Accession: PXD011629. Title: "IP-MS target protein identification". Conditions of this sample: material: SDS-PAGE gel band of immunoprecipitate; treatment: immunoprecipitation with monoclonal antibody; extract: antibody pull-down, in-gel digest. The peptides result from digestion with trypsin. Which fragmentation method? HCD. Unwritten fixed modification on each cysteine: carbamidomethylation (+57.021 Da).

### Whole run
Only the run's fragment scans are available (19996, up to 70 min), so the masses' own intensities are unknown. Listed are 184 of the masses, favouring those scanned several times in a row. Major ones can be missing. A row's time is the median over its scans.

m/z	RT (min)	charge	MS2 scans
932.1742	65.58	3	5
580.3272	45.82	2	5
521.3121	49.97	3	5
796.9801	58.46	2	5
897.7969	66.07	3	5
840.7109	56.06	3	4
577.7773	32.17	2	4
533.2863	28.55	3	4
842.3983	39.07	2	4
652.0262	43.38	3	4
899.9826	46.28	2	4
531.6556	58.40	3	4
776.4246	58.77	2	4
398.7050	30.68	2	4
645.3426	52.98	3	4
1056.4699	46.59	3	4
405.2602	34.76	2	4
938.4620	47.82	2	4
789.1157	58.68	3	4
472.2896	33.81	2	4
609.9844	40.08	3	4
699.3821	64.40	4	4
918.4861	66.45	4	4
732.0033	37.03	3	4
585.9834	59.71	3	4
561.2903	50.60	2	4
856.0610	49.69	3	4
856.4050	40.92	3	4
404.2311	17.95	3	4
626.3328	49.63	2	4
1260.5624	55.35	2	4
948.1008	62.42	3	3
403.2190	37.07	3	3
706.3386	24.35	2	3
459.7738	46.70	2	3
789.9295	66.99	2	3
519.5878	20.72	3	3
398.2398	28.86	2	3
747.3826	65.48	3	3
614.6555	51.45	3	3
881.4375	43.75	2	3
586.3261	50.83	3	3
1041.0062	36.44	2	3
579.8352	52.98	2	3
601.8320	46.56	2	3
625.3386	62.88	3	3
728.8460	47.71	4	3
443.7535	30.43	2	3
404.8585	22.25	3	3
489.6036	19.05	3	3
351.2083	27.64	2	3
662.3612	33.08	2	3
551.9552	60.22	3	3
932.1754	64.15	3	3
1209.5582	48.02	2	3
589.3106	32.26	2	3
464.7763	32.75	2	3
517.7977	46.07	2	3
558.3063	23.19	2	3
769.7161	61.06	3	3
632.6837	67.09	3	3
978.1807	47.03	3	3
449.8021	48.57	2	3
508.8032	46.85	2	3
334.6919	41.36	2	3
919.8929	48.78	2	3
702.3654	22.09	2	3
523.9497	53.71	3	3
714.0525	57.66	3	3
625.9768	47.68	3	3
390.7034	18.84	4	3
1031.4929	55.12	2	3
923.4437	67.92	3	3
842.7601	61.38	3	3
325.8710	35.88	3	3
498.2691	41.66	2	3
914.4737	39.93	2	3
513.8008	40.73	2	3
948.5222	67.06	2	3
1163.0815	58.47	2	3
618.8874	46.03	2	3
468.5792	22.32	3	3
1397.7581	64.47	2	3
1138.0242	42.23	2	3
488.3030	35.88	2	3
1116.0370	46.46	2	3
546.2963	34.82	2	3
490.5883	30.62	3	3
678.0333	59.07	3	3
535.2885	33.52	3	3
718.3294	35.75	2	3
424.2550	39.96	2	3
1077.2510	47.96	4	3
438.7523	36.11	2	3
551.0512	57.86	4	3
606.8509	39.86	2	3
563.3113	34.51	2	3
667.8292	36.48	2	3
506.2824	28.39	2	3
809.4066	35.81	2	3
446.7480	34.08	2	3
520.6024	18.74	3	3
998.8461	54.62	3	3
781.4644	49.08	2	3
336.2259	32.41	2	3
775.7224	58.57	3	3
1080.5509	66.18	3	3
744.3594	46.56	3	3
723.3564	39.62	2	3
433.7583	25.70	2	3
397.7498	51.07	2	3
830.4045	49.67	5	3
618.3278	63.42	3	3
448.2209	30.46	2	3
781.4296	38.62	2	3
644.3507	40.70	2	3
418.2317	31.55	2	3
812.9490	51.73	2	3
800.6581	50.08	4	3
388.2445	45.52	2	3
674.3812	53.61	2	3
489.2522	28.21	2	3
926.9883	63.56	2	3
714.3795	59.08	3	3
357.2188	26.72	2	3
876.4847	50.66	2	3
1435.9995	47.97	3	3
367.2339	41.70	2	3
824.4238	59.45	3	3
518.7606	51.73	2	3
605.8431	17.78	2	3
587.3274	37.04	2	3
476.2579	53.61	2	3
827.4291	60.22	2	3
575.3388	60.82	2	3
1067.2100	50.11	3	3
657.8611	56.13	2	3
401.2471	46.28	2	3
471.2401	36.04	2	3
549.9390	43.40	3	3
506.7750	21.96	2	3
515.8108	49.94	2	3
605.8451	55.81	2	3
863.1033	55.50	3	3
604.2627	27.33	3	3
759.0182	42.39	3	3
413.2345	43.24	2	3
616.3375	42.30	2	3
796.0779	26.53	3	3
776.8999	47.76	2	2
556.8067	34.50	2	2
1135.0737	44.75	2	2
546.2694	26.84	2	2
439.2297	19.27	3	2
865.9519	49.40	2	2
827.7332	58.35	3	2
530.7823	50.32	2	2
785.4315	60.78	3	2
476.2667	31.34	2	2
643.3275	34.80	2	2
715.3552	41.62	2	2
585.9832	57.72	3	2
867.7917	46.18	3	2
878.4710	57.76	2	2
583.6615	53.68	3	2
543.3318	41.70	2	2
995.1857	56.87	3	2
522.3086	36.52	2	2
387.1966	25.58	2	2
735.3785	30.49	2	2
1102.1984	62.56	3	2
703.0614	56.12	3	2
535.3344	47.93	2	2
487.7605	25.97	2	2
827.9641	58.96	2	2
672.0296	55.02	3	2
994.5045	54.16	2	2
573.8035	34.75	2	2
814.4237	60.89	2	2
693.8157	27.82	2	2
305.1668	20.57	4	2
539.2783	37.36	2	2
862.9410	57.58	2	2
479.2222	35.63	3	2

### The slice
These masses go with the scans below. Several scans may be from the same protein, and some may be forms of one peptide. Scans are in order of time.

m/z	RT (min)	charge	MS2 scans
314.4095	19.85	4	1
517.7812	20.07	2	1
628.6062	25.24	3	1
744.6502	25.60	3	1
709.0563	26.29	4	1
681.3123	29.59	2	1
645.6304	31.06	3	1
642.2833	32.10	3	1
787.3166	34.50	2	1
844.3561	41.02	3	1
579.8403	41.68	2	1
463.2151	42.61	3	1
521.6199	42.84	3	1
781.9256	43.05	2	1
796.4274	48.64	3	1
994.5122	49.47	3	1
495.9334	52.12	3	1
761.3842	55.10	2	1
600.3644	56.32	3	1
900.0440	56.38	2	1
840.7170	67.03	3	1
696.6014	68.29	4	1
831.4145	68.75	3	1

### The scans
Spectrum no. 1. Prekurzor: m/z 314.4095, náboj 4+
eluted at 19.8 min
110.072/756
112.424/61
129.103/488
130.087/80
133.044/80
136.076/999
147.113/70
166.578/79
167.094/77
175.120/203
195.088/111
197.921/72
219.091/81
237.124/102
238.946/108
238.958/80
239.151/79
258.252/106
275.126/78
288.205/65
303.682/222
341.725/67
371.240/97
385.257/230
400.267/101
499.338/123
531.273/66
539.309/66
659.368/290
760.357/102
Identified fragments: 147.113 = y1 +K, 400.267 = y3 +RP, 499.338 = y4 +V, 659.368 = y5 +C, 195.088 = b2 +GH, 166.578 = b3(2+) +H, 129.103 = y1-18, 130.087 = y1-17, 167.094 = a2, 275.126 = internal HH, 110.072 = imm(H), 133.044 = imm(C(cam)), 136.076 = imm(Y)
Best match: GHHTYCVRPK
Certainty: 99%
Source protein: Bromodomain adjacent to zinc finger domain protein 1A (BAZ1A, Q9NRL2, Homo sapiens)

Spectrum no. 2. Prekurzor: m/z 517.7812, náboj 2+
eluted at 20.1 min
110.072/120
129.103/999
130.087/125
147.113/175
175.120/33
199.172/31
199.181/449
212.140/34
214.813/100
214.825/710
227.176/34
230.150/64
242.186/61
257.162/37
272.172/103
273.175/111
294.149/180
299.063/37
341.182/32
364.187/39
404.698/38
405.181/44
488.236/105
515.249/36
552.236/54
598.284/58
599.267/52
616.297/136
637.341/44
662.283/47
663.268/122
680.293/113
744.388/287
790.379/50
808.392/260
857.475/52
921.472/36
Identified fragments: 147.113 = y1 +K, 294.149 = y2 +M[Oxidation], 552.236 = y4 +EE, 680.293 = y5 +Q, 808.392 = y6 +K, 404.698 = y6(2+), 921.472 = y7 +L, 227.176 = b2 +LL, 129.103 = y1-18, 130.087 = y1-17, 230.150 = y2-64, 405.181 = y3-18, 488.236 = y4-64, 616.297 = y5-64, 662.283 = y5-18, 663.268 = y5-17, 744.388 = y6-64, 790.379 = y6-18, 857.475 = y7-64, 199.181 = a2, 515.249 = internal KQEE
Best match: LLKQEEM[Oxidation]K
Certainty: 99%
Source protein: Bromodomain adjacent to zinc finger domain protein 1A (BAZ1A, Q9NRL2, Homo sapiens)

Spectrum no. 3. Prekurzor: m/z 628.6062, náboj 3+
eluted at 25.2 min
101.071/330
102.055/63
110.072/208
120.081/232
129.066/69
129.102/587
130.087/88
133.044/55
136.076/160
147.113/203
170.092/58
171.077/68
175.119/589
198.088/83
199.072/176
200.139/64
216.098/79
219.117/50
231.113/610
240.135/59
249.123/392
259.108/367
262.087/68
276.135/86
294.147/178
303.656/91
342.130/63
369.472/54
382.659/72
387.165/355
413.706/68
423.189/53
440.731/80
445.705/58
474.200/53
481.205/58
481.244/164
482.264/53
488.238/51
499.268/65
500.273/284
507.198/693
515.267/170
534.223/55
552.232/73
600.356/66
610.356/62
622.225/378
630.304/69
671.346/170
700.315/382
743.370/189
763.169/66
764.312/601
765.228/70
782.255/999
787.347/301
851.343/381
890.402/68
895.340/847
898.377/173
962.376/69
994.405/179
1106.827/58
Identified fragments: 175.119 = y1 +R, 507.198 = y4 +GCD, 622.225 = y5 +D, 782.255 = y6 +C, 895.340 = y7 +L, 994.405 = y8 +V, 129.102 = b2(2+) +KK, 743.370 = b7, 890.402 = b8 +M[Oxidation], 445.705 = b8(2+), 765.228 = y6-17, 102.055 = imm(E), 133.044 = imm(C(cam))
Best match: KKGDAENM[Oxidation]VLCDGCDR
Certainty: 99%
Source protein: Bromodomain adjacent to zinc finger domain protein 1A (BAZ1A, Q9NRL2, Homo sapiens)

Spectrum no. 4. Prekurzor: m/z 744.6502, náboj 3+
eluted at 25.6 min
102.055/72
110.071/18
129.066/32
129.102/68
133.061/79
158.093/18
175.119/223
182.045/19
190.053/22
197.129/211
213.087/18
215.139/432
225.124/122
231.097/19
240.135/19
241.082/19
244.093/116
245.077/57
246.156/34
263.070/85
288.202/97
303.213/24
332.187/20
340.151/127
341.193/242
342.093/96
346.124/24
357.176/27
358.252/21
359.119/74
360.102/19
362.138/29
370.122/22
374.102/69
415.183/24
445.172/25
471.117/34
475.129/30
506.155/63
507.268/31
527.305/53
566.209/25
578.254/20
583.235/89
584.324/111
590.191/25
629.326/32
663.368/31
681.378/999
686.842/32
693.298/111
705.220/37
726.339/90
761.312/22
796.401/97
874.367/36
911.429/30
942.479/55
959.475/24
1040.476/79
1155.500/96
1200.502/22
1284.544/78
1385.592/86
Identified fragments: 175.119 = y1 +R, 303.213 = y2 +K, 527.305 = y4 +SH, 584.324 = y5 +G, 681.378 = y6 +P, 341.193 = y6(2+), 796.401 = y7 +D, 911.429 = y8 +D, 1040.476 = y9 +E, 1155.500 = y10 +D, 578.254 = y10(2+), 1284.544 = y11 +E, 1385.592 = y12 +T, 693.298 = y12(2+), 158.093 = y1-17, 663.368 = y6-18, 332.187 = y6-18(2+), 225.124 = b2-18, 340.151 = b3-18, 583.235 = b5-18, 102.055 = a1, 215.139 = a2, 213.087 = internal DP, 231.097 = internal TE, 244.093 = internal DQ, 245.077 = internal ED, 263.070 = internal DM[Oxidation], 342.093 = internal DED-18, 346.124 = internal TED, 357.176 = internal LDQ, 359.119 = internal DQD, 360.102 = internal DED, 362.138 = internal DM[Oxidation]V, 475.129 = internal DEDD, 506.155 = internal DQDM[Oxidation], 507.268 = internal PGSHK, 110.071 = imm(H)
Best match: ELDQDM[Oxidation]VTEDEDDPGSHKR
Certainty: 99%
Source protein: Bromodomain adjacent to zinc finger domain protein 1A (BAZ1A, Q9NRL2, Homo sapiens)

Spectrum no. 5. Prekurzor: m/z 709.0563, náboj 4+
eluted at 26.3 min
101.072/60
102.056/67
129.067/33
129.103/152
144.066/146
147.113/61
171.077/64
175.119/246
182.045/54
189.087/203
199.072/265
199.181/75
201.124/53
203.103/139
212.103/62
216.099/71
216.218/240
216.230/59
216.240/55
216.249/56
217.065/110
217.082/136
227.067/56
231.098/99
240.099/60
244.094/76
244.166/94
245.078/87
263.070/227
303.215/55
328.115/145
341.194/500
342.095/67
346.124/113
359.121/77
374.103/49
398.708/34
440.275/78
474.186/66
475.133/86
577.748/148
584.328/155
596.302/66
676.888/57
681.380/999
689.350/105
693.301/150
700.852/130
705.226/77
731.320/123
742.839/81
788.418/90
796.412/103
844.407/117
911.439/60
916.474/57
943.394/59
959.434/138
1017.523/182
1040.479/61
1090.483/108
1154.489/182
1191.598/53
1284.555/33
Against scan 4, this peptide measures about 601.27 Da heavier. Recurring here: that scan's y5, y6, y6(2+), y7, y8, y9, y11 and y12(2+).
Identified fragments: 175.119 = y1 +R, 303.215 = y2 +K, 440.275 = y3 +H, 584.328 = y5 +GS, 681.380 = y6 +P, 341.194 = y6(2+), 796.412 = y7 +D, 398.708 = y7(2+), 911.439 = y8 +D, 1040.479 = y9 +E, 1284.555 = y11 +ED, 693.301 = y12(2+) +T, 742.839 = y13(2+) +V, 217.082 = b2 +DT, 346.124 = b3 +E, 474.186 = b4 +Q, 731.320 = b6 +KE, 844.407 = b7 +L, 959.434 = b8 +D, 199.072 = b2-18, 328.115 = b3-18, 189.087 = a2, 201.124 = internal VT, 203.103 = internal TE-28, 216.099 = internal DQ-28, 227.067 = internal ED-18, 231.098 = internal TE, 244.094 = internal DQ, 245.078 = internal ED, 263.070 = internal DM[Oxidation], 359.121 = internal DQD, 475.133 = internal DEDD, 101.072 = imm(Q), 102.056 = imm(E)
Best match: DTEQKELDQDM[Oxidation]VTEDEDDPGSHKR
Certainty: 99%
Source protein: Bromodomain adjacent to zinc finger domain protein 1A (BAZ1A, Q9NRL2, Homo sapiens)

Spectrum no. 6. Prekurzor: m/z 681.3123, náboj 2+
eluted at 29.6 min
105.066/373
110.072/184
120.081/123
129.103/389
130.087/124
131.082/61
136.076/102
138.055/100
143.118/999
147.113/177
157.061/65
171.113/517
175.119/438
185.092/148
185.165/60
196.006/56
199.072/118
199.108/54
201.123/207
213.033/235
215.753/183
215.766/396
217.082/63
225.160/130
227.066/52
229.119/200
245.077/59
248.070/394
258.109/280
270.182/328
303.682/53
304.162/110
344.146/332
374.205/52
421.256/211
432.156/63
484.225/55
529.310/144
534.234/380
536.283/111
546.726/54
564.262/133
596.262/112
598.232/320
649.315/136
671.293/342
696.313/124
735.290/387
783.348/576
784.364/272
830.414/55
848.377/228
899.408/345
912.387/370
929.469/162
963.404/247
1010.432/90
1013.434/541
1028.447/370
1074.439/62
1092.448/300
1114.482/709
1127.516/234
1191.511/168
Identified fragments: 147.113 = y1 +K, 598.232 = y5, 735.290 = y6 +H, 848.377 = y7 +I, 963.404 = y8 +D, 1092.448 = y9 +E, 546.726 = y9(2+), 1191.511 = y10 +V, 596.262 = y10(2+), 171.113 = b2 +GI, 270.182 = b3 +V, 129.103 = y1-18, 130.087 = y1-17, 374.205 = y4-64, 534.234 = y5-64, 671.293 = y6-64, 899.408 = y8-64, 1028.447 = y9-64, 1074.439 = y9-18, 1127.516 = y10-64, 564.262 = y10-64(2+), 143.118 = a2, 649.315 = prec-64(2+), 344.146 = internal VED, 110.072 = imm(H)
Best match: GIVEDIHCGSM[Oxidation]K
Certainty: 99%
Source protein: SWI/SNF-related matrix-associated actin-dependent regulator of chromatin subfamily A member 2 (SMARCA2, P51531, Homo sapiens)
Further peaks fit a co-eluting peptide: SCTTESCDFVR/2 at m/z 681.28, with 175.119 = y1, 248.070 = b2, 421.256 = y3, 536.283 = y4, 696.313 = y5, 783.348 = y6, 912.387 = y7, 1013.434 = y8, 1114.482 = y9

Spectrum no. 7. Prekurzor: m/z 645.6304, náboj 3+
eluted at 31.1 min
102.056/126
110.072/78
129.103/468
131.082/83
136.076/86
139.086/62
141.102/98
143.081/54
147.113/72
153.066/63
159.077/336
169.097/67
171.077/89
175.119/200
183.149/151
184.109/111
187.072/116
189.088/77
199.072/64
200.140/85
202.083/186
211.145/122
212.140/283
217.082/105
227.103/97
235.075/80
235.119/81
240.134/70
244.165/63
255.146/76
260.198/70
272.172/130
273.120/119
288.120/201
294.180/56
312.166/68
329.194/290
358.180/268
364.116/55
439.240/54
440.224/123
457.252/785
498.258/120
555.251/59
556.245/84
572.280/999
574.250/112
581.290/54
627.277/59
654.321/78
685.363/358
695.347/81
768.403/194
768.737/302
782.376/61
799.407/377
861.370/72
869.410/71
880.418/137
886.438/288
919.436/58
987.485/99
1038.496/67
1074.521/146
Identified fragments: 175.119 = y1 +R, 272.172 = y2 +P, 329.194 = y3 +G, 457.252 = y4 +Q, 572.280 = y5 +D, 685.363 = y6 +I, 799.407 = y7 +N, 886.438 = y8 +S, 987.485 = y9 +T, 1074.521 = y10 +S, 159.077 = b2 +TG, 288.120 = b3 +E, 498.258 = b5 +PL, 861.370 = b8 +M[Oxidation]SE, 255.146 = y2-17, 312.166 = y3-17, 439.240 = y4-18, 440.224 = y4-17, 555.251 = y5-17, 782.376 = y7-17, 869.410 = y8-17, 581.290 = b6-64, 627.277 = b6-18, 131.082 = a2, 171.077 = internal ST-18, 183.149 = internal PL-28, 187.072 = internal GE, 189.088 = internal ST, 199.072 = internal SE-18, 202.083 = internal SN, 211.145 = internal PL, 217.082 = internal SE, 227.103 = internal EP, 235.075 = internal M[Oxidation]S, 358.180 = internal PLM[Oxidation], 364.116 = internal M[Oxidation]SE, 102.056 = imm(E)
Best match: TGEPLM[Oxidation]SESTSNIDQGPR
Certainty: 99%
Source protein: Bromodomain adjacent to zinc finger domain protein 1A (BAZ1A, Q9NRL2, Homo sapiens)

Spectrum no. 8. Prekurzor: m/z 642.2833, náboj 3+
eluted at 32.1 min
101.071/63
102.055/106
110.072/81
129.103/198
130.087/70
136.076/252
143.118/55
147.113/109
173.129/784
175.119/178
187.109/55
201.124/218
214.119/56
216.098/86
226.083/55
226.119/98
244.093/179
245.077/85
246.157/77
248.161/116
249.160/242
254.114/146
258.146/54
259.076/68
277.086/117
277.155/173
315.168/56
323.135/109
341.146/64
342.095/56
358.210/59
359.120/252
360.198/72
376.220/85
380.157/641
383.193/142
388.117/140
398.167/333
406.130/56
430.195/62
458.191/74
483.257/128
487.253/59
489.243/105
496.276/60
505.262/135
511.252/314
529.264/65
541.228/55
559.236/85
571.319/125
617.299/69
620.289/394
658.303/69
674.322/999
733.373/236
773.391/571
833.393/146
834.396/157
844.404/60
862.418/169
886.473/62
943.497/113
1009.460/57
Identified fragments: 147.113 = y1 +K, 248.161 = y2 +T, 376.220 = y3 +Q, 505.262 = y4 +E, 620.289 = y5 +D, 733.373 = y6 +I, 862.418 = y7 +E, 1009.460 = y8 +M[Oxidation], 201.124 = b2 +TV, 315.168 = b3 +N, 559.236 = b5 +ED, 658.303 = b6 +V, 129.103 = y1-18, 130.087 = y1-17, 358.210 = y3-18, 487.253 = y4-18, 844.404 = y7-18, 541.228 = b5-18, 173.129 = a2, 359.120 = internal NED, 388.117 = internal EEM[Oxidation]-18, 406.130 = internal EEM[Oxidation], 458.191 = internal VNED, 101.071 = imm(Q), 102.055 = imm(E)
Best match: TVNEDVEEM[Oxidation]EIDEQTK
Certainty: 99%
Source protein: Bromodomain adjacent to zinc finger domain protein 1A (BAZ1A, Q9NRL2, Homo sapiens)

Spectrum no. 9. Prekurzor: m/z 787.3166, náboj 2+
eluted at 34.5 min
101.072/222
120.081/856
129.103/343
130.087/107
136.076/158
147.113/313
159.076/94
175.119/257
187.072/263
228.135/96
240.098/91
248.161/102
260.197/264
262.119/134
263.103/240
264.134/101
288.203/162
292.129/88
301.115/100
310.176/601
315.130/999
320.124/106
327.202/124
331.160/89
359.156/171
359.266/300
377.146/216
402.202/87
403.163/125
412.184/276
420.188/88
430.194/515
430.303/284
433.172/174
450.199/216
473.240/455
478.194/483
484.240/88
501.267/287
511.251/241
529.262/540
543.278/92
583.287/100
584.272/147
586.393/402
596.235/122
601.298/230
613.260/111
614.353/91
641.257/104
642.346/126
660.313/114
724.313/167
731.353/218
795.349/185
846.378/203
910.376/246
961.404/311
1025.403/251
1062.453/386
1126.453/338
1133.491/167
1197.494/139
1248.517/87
Identified fragments: 175.119 = y1 +R, 288.203 = y2 +L, 724.313 = y5 +CM[Oxidation]E, 795.349 = y6 +A, 910.376 = y7 +D, 1025.403 = y8 +D, 1126.453 = y9 +T, 1197.494 = y10 +A, 262.119 = b3 +GGF, 377.146 = b4 +D, 660.313 = y5-64, 731.353 = y6-64, 846.378 = y7-64, 961.404 = y8-64, 1062.453 = y9-64, 1133.491 = y10-64, 1248.517 = y11-64, 120.081 = imm(F)
Best match: GGFDATDDACM[Oxidation]ELR
Certainty: 99%
Source protein: Bromodomain adjacent to zinc finger domain protein 1A (BAZ1A, Q9NRL2, Homo sapiens)

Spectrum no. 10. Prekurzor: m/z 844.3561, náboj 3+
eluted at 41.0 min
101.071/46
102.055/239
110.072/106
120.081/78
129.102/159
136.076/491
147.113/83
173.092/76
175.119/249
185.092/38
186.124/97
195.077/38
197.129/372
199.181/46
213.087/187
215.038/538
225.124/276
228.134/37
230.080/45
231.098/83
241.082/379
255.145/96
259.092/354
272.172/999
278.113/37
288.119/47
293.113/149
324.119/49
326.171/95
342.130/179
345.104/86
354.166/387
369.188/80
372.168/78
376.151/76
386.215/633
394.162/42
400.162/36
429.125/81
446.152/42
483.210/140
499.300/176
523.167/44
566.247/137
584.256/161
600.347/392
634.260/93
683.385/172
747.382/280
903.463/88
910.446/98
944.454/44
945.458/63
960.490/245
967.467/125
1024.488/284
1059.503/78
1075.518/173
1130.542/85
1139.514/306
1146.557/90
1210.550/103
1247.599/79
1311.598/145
Identified fragments: 175.119 = y1 +R, 272.172 = y2 +P, 386.215 = y3 +N, 499.300 = y4 +L, 600.347 = y5 +T, 747.382 = y6 +M[Oxidation], 910.446 = y7 +Y, 967.467 = y8 +G, 1024.488 = y9 +G, 1139.514 = y10 +D, 1210.550 = y11 +A, 1311.598 = y12 +T, 255.145 = y2-17, 369.188 = y3-17, 683.385 = y6-64, 903.463 = y8-64, 960.490 = y9-64, 1075.518 = y10-64, 1146.557 = y11-64, 1247.599 = y12-64, 101.071 = a1, 173.092 = internal TA, 213.087 = internal ET-18, 228.134 = internal LN, 231.098 = internal ET, 241.082 = internal EE-18, 259.092 = internal EE, 278.113 = internal GGY, 288.119 = internal TAD, 293.113 = internal YE, 376.151 = internal YET-18, 394.162 = internal YET, 102.055 = imm(E), 136.076 = imm(Y)
Best match: QPEETNNDYETADGGYM[Oxidation]TLNPR
Certainty: 99%
Source protein: Low affinity immunoglobulin gamma Fc region receptor II-c (FCGR2C, P31995, Homo sapiens)

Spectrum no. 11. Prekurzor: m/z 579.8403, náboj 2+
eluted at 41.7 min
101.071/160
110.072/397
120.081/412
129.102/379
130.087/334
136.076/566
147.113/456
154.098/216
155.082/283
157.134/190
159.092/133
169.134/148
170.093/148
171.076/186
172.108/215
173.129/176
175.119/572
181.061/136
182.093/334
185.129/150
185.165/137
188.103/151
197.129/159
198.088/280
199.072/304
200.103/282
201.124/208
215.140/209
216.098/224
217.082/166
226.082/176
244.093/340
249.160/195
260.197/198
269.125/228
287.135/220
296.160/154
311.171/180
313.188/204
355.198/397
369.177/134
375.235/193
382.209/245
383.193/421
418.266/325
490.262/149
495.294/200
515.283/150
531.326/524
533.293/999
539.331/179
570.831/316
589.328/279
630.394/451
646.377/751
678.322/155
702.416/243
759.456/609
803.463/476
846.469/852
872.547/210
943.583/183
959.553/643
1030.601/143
Identified fragments: 147.113 = y1 +K, 260.197 = y2 +L, 418.266 = y4 +GT, 533.293 = y5 +N[Deamidated], 646.377 = y6 +I, 759.456 = y7 +L, 872.547 = y8 +L, 943.583 = y9 +A, 216.098 = b2 +QS, 287.135 = b3 +A, 129.102 = y1-18, 130.087 = y1-17, 515.283 = y5-18, 198.088 = b2-18, 199.072 = b2-17, 269.125 = b3-18, 382.209 = b4-18, 383.193 = b4-17, 495.294 = b5-18, 101.071 = a1, 188.103 = a2, 570.831 = prec-18(2+)
Best match: QSALLIN[Deamidated]GTLK
Certainty: 99%
Source protein: SWI/SNF-related matrix-associated actin-dependent regulator of chromatin subfamily A member 2 (SMARCA2, P51531, Homo sapiens)

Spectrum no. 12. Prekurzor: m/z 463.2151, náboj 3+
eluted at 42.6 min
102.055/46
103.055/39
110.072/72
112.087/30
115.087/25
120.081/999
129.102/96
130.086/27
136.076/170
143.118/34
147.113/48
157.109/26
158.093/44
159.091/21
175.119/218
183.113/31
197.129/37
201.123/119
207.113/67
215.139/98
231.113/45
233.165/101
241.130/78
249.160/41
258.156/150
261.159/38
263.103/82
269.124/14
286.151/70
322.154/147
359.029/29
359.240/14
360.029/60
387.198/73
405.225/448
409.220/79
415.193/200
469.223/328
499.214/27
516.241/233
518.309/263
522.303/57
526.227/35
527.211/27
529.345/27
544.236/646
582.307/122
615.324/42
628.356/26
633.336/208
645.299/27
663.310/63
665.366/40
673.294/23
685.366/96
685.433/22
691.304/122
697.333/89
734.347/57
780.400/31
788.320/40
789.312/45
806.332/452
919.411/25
Identified fragments: 175.119 = y1 +R, 322.154 = y2 +M[Oxidation], 469.223 = y3 +F, 582.307 = y4 +L, 697.333 = y5 +D, 286.151 = b2 +RE, 415.193 = b3 +E, 544.236 = b4 +E, 691.304 = b5 +F, 806.332 = b6 +D, 919.411 = b7 +L, 157.109 = y1-18, 158.093 = y1-17, 405.225 = y3-64, 518.309 = y4-64, 633.336 = y5-64, 780.400 = y6-64, 269.124 = b2-17, 526.227 = b4-18, 527.211 = b4-17, 673.294 = b5-18, 788.320 = b6-18, 789.312 = b6-17, 258.156 = a2, 387.198 = a3, 516.241 = a4, 663.310 = a5, 233.165 = internal LF-28, 261.159 = internal LF, 263.103 = internal FD, 102.055 = imm(E), 112.087 = imm(R-17), 120.081 = imm(F)
Best match: REEEFDLFM[Oxidation]R
Certainty: 99%
Source protein: SWI/SNF-related matrix-associated actin-dependent regulator of chromatin subfamily A member 2 (SMARCA2, P51531, Homo sapiens)

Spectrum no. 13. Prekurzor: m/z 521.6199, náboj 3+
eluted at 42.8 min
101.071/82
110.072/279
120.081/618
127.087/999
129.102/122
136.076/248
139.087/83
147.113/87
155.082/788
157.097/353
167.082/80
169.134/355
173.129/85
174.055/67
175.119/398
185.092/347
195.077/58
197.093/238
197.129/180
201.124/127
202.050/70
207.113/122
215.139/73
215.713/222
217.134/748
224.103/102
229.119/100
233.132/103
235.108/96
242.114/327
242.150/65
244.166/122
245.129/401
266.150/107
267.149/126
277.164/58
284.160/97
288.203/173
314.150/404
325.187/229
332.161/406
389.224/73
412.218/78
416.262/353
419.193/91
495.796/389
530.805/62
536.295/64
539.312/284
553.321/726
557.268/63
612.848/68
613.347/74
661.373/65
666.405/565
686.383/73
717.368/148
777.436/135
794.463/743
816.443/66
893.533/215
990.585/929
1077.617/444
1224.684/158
Identified fragments: 175.119 = y1 +R, 288.203 = y2 +L, 416.262 = y3 +Q, 553.321 = y4 +H, 277.164 = y4(2+), 666.405 = y5 +L, 794.463 = y6 +Q, 893.533 = y7 +V, 990.585 = y8 +P, 495.796 = y8(2+), 1077.617 = y9 +S, 539.312 = y9(2+), 1224.684 = y10 +F, 612.848 = y10(2+), 661.373 = y11(2+) +P, 155.082 = b2 +GP, 242.114 = b3 +S, 536.295 = y4-17, 777.436 = y6-17, 389.224 = y6-17(2+), 224.103 = b3-18, 127.087 = a2, 157.097 = internal PS-28, 167.082 = internal PS-18, 169.134 = internal PV-28, 185.092 = internal PS, 197.129 = internal PV, 207.113 = internal FS-28, 217.134 = internal PF-28, 235.108 = internal FS, 242.150 = internal QL, 245.129 = internal PF, 266.150 = internal SPV-18, 284.160 = internal SPV, 314.150 = internal SPF-18, 325.187 = internal PVQ, 332.161 = internal SPF, 412.218 = internal SPVQ, 419.193 = internal SPFS, 101.071 = imm(Q), 110.072 = imm(H), 120.081 = imm(F), 613.347 = y10(2+) 13C
Best match: GPSPFSPVQLHQLR
Certainty: 99%
Source protein: SWI/SNF-related matrix-associated actin-dependent regulator of chromatin subfamily A member 2 (SMARCA2, P51531, Homo sapiens)

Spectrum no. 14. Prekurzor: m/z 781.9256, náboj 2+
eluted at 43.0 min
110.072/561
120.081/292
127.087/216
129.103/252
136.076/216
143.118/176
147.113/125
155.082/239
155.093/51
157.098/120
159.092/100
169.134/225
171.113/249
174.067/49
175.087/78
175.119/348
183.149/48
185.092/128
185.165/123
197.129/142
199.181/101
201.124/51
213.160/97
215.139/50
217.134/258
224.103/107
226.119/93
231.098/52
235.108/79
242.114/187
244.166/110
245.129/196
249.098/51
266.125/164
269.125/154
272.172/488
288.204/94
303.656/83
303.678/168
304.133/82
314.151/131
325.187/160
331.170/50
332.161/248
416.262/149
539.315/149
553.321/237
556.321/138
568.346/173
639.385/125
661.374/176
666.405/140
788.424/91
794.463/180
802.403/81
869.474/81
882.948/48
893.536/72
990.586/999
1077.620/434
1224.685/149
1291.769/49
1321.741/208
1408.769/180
Same neutral mass as scan 13, at another charge and at about the same time. Recurring here: scan 13's y5, y6, y7, y8, y9, y9(2+), y10 and y11(2+).
Identified fragments: 175.119 = y1 +R, 288.204 = y2 +L, 416.262 = y3 +Q, 553.321 = y4 +H, 666.405 = y5 +L, 794.463 = y6 +Q, 893.536 = y7 +V, 990.586 = y8 +P, 1077.620 = y9 +S, 539.315 = y9(2+), 1224.685 = y10 +F, 1321.741 = y11 +P, 661.374 = y11(2+), 1408.769 = y12 +S, 155.082 = b2 +GP, 242.114 = b3 +S, 224.103 = b3-18, 127.087 = a2, 157.098 = internal PS-28, 169.134 = internal PV-28, 185.092 = internal PS, 197.129 = internal PV, 217.134 = internal PF-28, 235.108 = internal FS, 245.129 = internal PF, 266.125 = internal HQ, 314.151 = internal SPF-18, 325.187 = internal PVQ, 332.161 = internal SPF, 110.072 = imm(H), 120.081 = imm(F)
Best match: GPSPFSPVQLHQLR
Certainty: 99%
Source protein: SWI/SNF-related matrix-associated actin-dependent regulator of chromatin subfamily A member 2 (SMARCA2, P51531, Homo sapiens)

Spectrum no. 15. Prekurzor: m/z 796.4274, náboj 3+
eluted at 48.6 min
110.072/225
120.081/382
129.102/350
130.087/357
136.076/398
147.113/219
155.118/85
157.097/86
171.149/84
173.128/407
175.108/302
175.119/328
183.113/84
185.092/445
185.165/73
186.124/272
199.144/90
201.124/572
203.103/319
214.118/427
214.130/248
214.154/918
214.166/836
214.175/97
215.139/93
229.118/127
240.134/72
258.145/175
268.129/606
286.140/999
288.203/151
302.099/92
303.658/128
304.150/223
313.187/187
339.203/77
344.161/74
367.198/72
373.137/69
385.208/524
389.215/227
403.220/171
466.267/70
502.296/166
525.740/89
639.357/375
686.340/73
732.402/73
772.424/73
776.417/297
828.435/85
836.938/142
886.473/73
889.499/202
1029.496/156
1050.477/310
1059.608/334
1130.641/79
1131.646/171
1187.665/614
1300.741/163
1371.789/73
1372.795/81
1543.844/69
Identified fragments: 147.113 = y1 +K, 389.215 = y3 +NQ, 639.357 = y5 +HL, 776.417 = y6 +H, 889.499 = y7 +L, 1059.608 = y9 +GI, 1130.641 = y10 +A, 1187.665 = y11 +G, 1300.741 = y12 +L, 1371.789 = y13 +A, 1543.844 = y15 +GD, 772.424 = y15(2+), 836.938 = y16(2+) +E, 886.473 = y17(2+) +V, 203.103 = b2 +TT, 304.150 = b3 +T, 403.220 = b4 +V, 129.102 = y1-18, 130.087 = y1-17, 258.145 = y2-17, 828.435 = y16-17(2+), 185.092 = b2-18, 286.140 = b3-18, 385.208 = b4-18, 175.108 = a2, 171.149 = internal VV-28, 173.128 = internal TV-28, 183.113 = internal TV-18, 186.124 = internal VN-28, 199.144 = internal VV, 201.124 = internal TV, 214.118 = internal VN, 229.118 = internal VE, 302.099 = internal EGD, 313.187 = internal VVN, 373.137 = internal EGDA, 110.072 = imm(H), 1372.795 = y13 13C
Best match: TTTVVNVEGDALGAGILHHLNQK
Certainty: 99%
Source protein: Neutral amino acid transporter A (SLC1A4, P43007, Homo sapiens)

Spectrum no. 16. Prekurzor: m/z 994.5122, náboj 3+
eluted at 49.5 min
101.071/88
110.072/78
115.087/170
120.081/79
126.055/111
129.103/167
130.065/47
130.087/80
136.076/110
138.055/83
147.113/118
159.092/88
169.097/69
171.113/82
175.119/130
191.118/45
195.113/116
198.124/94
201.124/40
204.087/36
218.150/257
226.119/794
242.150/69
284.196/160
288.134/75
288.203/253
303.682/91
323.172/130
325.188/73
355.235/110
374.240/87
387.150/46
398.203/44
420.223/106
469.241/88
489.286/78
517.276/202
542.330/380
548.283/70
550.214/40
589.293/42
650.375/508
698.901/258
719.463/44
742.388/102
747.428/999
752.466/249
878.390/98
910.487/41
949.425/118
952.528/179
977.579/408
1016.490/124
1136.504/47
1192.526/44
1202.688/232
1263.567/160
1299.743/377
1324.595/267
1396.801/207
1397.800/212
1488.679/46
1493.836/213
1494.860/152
Identified fragments: 147.113 = y1 +K, 218.150 = y2 +A, 374.240 = y4 +GV, 542.330 = y6 +PA, 752.466 = y8 +PL, 977.579 = y10 +PQ, 1202.688 = y12 +PQ, 1299.743 = y13 +P, 650.375 = y13(2+), 1396.801 = y14 +P, 698.901 = y14(2+), 1493.836 = y15 +P, 747.428 = y15(2+), 550.214 = b5, 878.390 = b8 +SLQ, 949.425 = b9 +A, 1192.526 = b11 +WG, 1263.567 = b12 +A, 1488.679 = b14 +PQ, 129.103 = y1-18, 130.087 = y1-17, 201.124 = y2-17, 169.097 = internal AP, 171.113 = internal VA, 195.113 = internal PP, 198.124 = internal PQ-28, 226.119 = internal PQ, 242.150 = internal LQ, 323.172 = internal PQP, 325.188 = internal PAGV, 387.150 = internal AGEE, 420.223 = internal PQPP, 517.276 = internal PQPPP, 548.283 = internal PPQPQ, 101.071 = imm(Q), 136.076 = imm(Y), 159.092 = imm(W), 1397.800 = y14 13C
Best match: YAGEESLQAWGAPQPPPPQPQPLPAGVAK
Certainty: 99%
Source protein: Retinoic acid-induced protein 1 (RAI1, Q7Z5J4, Homo sapiens)

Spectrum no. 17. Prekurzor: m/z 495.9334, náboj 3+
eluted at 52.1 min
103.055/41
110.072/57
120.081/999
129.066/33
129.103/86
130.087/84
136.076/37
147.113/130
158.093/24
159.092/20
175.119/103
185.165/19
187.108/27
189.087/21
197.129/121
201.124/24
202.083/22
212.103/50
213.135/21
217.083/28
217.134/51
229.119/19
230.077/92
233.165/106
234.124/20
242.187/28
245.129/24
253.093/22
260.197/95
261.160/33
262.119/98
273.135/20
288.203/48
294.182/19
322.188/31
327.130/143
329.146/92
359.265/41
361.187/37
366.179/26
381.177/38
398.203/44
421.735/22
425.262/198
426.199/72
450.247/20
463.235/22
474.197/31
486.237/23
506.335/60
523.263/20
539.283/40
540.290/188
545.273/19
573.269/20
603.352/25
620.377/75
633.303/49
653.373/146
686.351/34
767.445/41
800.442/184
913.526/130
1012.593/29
Identified fragments: 175.119 = y1 +R, 288.203 = y2 +I, 425.262 = y3 +H, 213.135 = y3(2+), 540.290 = y4 +D, 653.373 = y5 +L, 800.442 = y6 +F, 913.526 = y7 +L, 1012.593 = y8 +V, 245.129 = b2 +FP, 474.197 = b4 +ND, 573.269 = b5 +V, 686.351 = b6 +L, 158.093 = y1-17, 523.263 = y4-17, 217.134 = a2, 545.273 = a5, 201.124 = internal LD-28, 202.083 = internal ND-28, 212.103 = internal PN, 229.119 = internal LD, 230.077 = internal ND, 233.165 = internal LF-28, 253.093 = internal DH, 261.160 = internal LF, 327.130 = internal PND, 329.146 = internal NDV, 366.179 = internal LDH, 426.199 = internal PNDV, 539.283 = internal PNDVL, 110.072 = imm(H), 120.081 = imm(F)
Best match: FPNDVLFLDHIR
Certainty: 99%
Source protein: Protein phosphatase 1 regulatory subunit 27 (PPP1R27, Q86WC6, Homo sapiens)

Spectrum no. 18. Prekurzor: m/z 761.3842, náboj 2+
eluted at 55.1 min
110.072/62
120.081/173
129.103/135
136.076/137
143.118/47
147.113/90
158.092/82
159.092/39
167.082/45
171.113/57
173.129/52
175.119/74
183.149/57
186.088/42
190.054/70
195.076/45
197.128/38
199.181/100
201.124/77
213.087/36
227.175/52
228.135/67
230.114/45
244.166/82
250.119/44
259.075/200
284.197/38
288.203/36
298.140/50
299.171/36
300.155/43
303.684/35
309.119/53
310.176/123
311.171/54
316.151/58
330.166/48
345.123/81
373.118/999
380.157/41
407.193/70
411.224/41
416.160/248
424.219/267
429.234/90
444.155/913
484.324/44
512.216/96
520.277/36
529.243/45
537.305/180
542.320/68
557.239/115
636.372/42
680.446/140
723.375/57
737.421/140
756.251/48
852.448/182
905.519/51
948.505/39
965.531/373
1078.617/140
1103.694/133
Identified fragments: 147.113 = y1 +K, 310.176 = y2 +Y, 424.219 = y3 +N, 537.305 = y4 +I, 636.372 = y5 +V, 737.421 = y6 +T, 852.448 = y7 +D, 965.531 = y8 +I, 1078.617 = y9 +I, 259.075 = b2 +[Gln->pyro-Glu]-QM[Oxidation], 373.118 = b3 +N, 444.155 = b4 +A, 557.239 = b5 +I, 129.103 = y1-18, 407.193 = y3-17, 520.277 = y4-17, 948.505 = y8-17, 195.076 = b2-64, 309.119 = b3-64, 380.157 = b4-64, 345.123 = a3, 416.160 = a4, 529.243 = a5, 158.092 = internal NA-28, 173.129 = internal TV-28, 186.088 = internal NA, 199.181 = internal II-28, 201.124 = internal TV, 227.175 = internal II, 228.135 = internal IN, 298.140 = internal DTV-18, 299.171 = internal NAI, 316.151 = internal DTV, 330.166 = internal IDT, 429.234 = internal IDTV, 136.076 = imm(Y)
Best match: [Gln->pyro-Glu]-QM[Oxidation]NAIIDTVINYK
Certainty: 99%
Source protein: SWI/SNF-related matrix-associated actin-dependent regulator of chromatin subfamily A member 2 (SMARCA2, P51531, Homo sapiens)

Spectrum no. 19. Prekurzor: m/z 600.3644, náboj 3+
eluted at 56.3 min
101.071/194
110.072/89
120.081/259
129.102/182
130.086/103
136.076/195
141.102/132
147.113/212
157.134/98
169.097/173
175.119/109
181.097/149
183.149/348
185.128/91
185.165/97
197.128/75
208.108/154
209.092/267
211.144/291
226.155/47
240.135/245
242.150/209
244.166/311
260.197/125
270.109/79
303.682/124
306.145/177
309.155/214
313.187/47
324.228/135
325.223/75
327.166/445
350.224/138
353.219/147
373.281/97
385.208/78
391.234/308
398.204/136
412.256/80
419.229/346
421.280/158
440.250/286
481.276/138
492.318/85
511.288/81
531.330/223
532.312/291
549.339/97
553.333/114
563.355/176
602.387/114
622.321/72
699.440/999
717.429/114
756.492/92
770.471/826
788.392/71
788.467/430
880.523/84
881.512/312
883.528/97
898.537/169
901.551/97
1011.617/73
Identified fragments: 147.113 = y1 +K, 260.197 = y2 +L, 373.281 = y3 +I, 602.387 = y5 +TQ, 699.440 = y6 +P, 350.224 = y6(2+), 770.471 = y7 +A, 898.537 = y8 +Q, 1011.617 = y9 +L, 549.339 = b5, 717.429 = b7 +PA, 788.467 = b8 +A, 901.551 = b9 +L, 129.102 = y1-18, 130.086 = y1-17, 880.523 = y8-18, 881.512 = y8-17, 208.108 = b2-18, 209.092 = b2-17, 306.145 = b3-17, 419.229 = b4-17, 531.330 = b5-18, 532.312 = b5-17, 101.071 = a1, 141.102 = internal PA-28, 157.134 = internal AL-28, 169.097 = internal PA, 183.149 = internal PL-28, 185.128 = internal AL, 211.144 = internal PL, 240.135 = internal PAA, 242.150 = internal LQ, 309.155 = internal PTQ-18, 313.187 = internal ALQ, 324.228 = internal PLL, 327.166 = internal PTQ, 353.219 = internal LPAA, 398.204 = internal QAPT, 421.280 = internal PPLL, 440.250 = internal PTQI, 481.276 = internal PAALQ, 492.318 = internal PLLPA, 553.333 = internal PTQIL, 563.355 = internal PLLPAA
Best match: QPPLLPAALQAPTQILK
Certainty: 99%
Source protein: Leucine-rich repeat and WD repeat-containing protein 1 (LRWD1, Q9UFC0, Homo sapiens)

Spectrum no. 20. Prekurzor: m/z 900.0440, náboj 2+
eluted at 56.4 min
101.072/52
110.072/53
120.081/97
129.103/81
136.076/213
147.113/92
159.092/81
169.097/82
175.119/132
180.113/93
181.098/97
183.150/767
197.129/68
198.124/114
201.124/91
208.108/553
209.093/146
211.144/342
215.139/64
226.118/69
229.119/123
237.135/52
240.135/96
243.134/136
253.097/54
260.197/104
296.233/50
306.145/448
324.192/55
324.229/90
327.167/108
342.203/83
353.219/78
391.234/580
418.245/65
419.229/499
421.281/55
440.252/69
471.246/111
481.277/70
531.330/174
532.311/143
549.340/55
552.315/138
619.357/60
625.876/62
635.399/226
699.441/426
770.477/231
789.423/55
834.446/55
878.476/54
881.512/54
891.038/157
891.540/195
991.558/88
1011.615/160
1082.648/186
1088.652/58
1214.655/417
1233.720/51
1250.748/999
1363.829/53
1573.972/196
The same neutral mass as scan 19, in a different charge state and at about the same time. Shared peaks include scan 19's b5, y1, y2, y6, y7 and y9.
Identified fragments: 147.113 = y1 +K, 260.197 = y2 +L, 699.441 = y6, 770.477 = y7 +A, 1011.615 = y9 +LQ, 1082.648 = y10 +A, 1250.748 = y12 +PA, 625.876 = y12(2+), 1363.829 = y13 +L, 1573.972 = y15 +PL, 226.118 = b2 +QP, 549.340 = b5 +PLL, 129.103 = y1-18, 881.512 = y8-17, 1233.720 = y12-17, 208.108 = b2-18, 209.093 = b2-17, 306.145 = b3-17, 418.245 = b4-18, 419.229 = b4-17, 531.330 = b5-18, 532.311 = b5-17, 101.072 = a1, 198.124 = a2, 891.038 = prec-18(2+), 169.097 = internal PA, 183.150 = internal PL-28, 211.144 = internal PL, 240.135 = internal PAA, 324.229 = internal PLL, 327.167 = internal PTQ, 353.219 = internal LPAA, 421.281 = internal PPLL, 440.252 = internal PTQI, 481.277 = internal PAALQ, 552.315 = internal PAALQA, 891.540 = prec-18(2+) 13C
Best match: QPPLLPAALQAPTQILK
Certainty: 99%
Source protein: Leucine-rich repeat and WD repeat-containing protein 1 (LRWD1, Q9UFC0, Homo sapiens)

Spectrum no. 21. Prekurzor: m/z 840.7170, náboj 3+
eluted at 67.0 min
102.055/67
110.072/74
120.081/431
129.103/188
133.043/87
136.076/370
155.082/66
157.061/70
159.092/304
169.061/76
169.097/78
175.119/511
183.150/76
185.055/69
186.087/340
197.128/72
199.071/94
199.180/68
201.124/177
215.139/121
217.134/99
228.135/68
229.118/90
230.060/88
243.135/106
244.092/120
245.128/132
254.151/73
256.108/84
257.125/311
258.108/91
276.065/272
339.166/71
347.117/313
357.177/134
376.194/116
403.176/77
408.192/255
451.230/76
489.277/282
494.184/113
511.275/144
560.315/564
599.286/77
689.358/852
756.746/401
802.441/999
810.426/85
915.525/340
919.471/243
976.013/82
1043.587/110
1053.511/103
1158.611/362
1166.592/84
Identified fragments: 175.119 = y1 +R, 376.194 = y3 +NS, 489.277 = y4 +L, 560.315 = y5 +A, 689.358 = y6 +E, 802.441 = y7 +I, 915.525 = y8 +L, 1043.587 = y9 +Q, 1158.611 = y10 +D, 347.117 = b2 +WC, 494.184 = b3 +F, 201.124 = internal LD-28, 215.139 = internal IE-28, 228.135 = internal LN, 229.118 = internal LD, 243.135 = internal IE, 244.092 = internal DQ, 258.108 = internal EQ, 357.177 = internal QLD, 102.055 = imm(E), 120.081 = imm(F), 133.043 = imm(C(cam)), 136.076 = imm(Y), 159.092 = imm(W)
Best match: WCFYSSCEQLDQLIEALNSR at M+1
Certainty: 99%
Source protein: Bromodomain adjacent to zinc finger domain protein 1A (BAZ1A, Q9NRL2, Homo sapiens)

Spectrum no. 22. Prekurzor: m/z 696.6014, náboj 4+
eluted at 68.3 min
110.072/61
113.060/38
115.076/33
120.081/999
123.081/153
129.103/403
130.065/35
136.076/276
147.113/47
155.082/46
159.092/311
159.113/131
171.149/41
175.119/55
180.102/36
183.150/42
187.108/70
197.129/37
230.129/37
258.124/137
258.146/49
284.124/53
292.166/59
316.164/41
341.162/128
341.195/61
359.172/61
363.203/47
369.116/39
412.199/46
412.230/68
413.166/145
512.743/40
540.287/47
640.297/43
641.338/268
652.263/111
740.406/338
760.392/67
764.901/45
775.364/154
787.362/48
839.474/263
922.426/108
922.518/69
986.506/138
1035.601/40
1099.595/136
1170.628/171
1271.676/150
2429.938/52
Identified fragments: 147.113 = y1 +K, 341.195 = y3 +GH, 412.230 = y4 +A, 540.287 = y5 +Q, 641.338 = y6 +T, 740.406 = y7 +V, 839.474 = y8 +V, 986.506 = y9 +M[Oxidation], 1099.595 = y10 +L, 1170.628 = y11 +A, 1271.676 = y12 +T, 764.901 = y14(2+) +AW, 292.166 = b2 +YK, 363.203 = b3 +A, 775.364 = b7, 922.426 = b8 +F, 129.103 = y1-18, 1035.601 = y10-64, 155.082 = internal PG, 159.113 = internal SV-28, 187.108 = internal SV, 230.129 = internal AW-28, 258.124 = internal AW, 258.146 = internal SVA, 284.124 = internal PGE, 341.162 = internal AWT-18, 359.172 = internal AWT, 413.166 = internal PGEE, 110.072 = imm(H), 120.081 = imm(F), 136.076 = imm(Y), 159.092 = imm(W)
Best match: YKAPGEEFFSVAWTALM[Oxidation]VVTQAGHK
Certainty: 99%
Source protein: Leucine-rich repeat and WD repeat-containing protein 1 (LRWD1, Q9UFC0, Homo sapiens)

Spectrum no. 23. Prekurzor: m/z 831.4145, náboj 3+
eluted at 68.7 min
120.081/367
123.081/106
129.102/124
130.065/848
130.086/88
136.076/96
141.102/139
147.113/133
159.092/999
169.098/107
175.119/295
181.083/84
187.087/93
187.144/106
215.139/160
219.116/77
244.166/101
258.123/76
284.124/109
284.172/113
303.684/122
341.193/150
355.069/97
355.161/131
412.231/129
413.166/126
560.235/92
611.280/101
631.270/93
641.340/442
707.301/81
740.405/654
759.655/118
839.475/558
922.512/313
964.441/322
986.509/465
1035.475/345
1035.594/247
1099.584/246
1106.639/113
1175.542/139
Against scan 22, the neutral mass is about 291.15 Da lighter. The peaks in common include scan 22's y1, y3, y4, y6, y7, y8, y9 and y10. Shifted by that mass: that scan's b8 to 631.270 (b6 here).
Identified fragments: 147.113 = y1 +K, 284.172 = y2 +H, 341.193 = y3 +G, 412.231 = y4 +A, 641.340 = y6 +TQ, 740.405 = y7 +V, 839.475 = y8 +V, 986.509 = y9 +M[Oxidation], 1099.584 = y10 +L, 169.098 = b2 +AP, 355.161 = b4 +GE, 631.270 = b6 +EF, 964.441 = b9 +FSV, 1035.475 = b10 +A, 129.102 = y1-18, 130.086 = y1-17, 922.512 = y9-64, 1035.594 = y10-64, 1106.639 = y11-64, 141.102 = a2, 258.123 = internal AW, 284.124 = internal PGE, 413.166 = internal PGEE, 560.235 = internal PGEEF, 707.301 = internal PGEEFF, 120.081 = imm(F), 159.092 = imm(W)
Best match: APGEEFFSVAWTALM[Oxidation]VVTQAGHK
Certainty: 99%
Source protein: Leucine-rich repeat and WD repeat-containing protein 1 (LRWD1, Q9UFC0, Homo sapiens)

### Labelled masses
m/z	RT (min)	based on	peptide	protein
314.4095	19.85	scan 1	GHHTYCVRPK	BAZ1A
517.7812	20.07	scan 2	LLKQEEM[Oxidation]K	BAZ1A
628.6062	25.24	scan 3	KKGDAENM[Oxidation]VLCDGCDR	BAZ1A
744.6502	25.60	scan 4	ELDQDM[Oxidation]VTEDEDDPGSHKR	BAZ1A
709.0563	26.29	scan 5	DTEQKELDQDM[Oxidation]VTEDEDDPGSHKR	BAZ1A
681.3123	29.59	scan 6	GIVEDIHCGSM[Oxidation]K	SMARCA2
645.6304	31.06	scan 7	TGEPLM[Oxidation]SESTSNIDQGPR	BAZ1A
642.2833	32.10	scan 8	TVNEDVEEM[Oxidation]EIDEQTK	BAZ1A
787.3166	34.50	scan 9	GGFDATDDACM[Oxidation]ELR	BAZ1A
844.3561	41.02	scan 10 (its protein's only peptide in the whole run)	QPEETNNDYETADGGYM[Oxidation]TLNPR	FCGR2C (rests on one peptide)
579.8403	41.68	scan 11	QSALLIN[Deamidated]GTLK	SMARCA2
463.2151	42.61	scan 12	REEEFDLFM[Oxidation]R	SMARCA2
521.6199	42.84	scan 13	GPSPFSPVQLHQLR	SMARCA2
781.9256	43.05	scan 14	GPSPFSPVQLHQLR	SMARCA2
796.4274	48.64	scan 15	TTTVVNVEGDALGAGILHHLNQK	SLC1A4
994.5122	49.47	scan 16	YAGEESLQAWGAPQPPPPQPQPLPAGVAK	RAI1
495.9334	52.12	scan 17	FPNDVLFLDHIR	PPP1R27
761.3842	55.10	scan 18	[Gln->pyro-Glu]-QM[Oxidation]NAIIDTVINYK	SMARCA2
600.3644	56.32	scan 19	QPPLLPAALQAPTQILK	LRWD1
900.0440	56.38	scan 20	QPPLLPAALQAPTQILK	LRWD1
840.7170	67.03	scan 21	WCFYSSCEQLDQLIEALNSR at M+1	BAZ1A
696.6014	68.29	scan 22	YKAPGEEFFSVAWTALM[Oxidation]VVTQAGHK	LRWD1
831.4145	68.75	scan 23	APGEEFFSVAWTALM[Oxidation]VVTQAGHK	LRWD1

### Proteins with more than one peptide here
- Scans 1, 2, 3, 4, 5, 7, 8, 9 and 21: 9 peptides of Bromodomain adjacent to zinc finger domain protein 1A (BAZ1A, Q9NRL2, Homo sapiens). These scans cover residues 311-318, 577-590, 719-742, 859-876, 892-911, 1030-1045 and 1156-1181 of its 1556 residues.
- Scans 6, 11, 12, 13, 14 and 18: 5 peptides of SWI/SNF-related matrix-associated actin-dependent regulator of chromatin subfamily A member 2 (SMARCA2, P51531, Homo sapiens). These scans cover residues 84-95, 170-183, 715-725, 1246-1255 and 1386-1398 of its 1590 residues.
- Scans 19, 20, 22 and 23: 3 peptides of Leucine-rich repeat and WD repeat-containing protein 1 (LRWD1, Q9UFC0, Homo sapiens). These scans cover residues 335-359 and 588-604 of its 647 residues.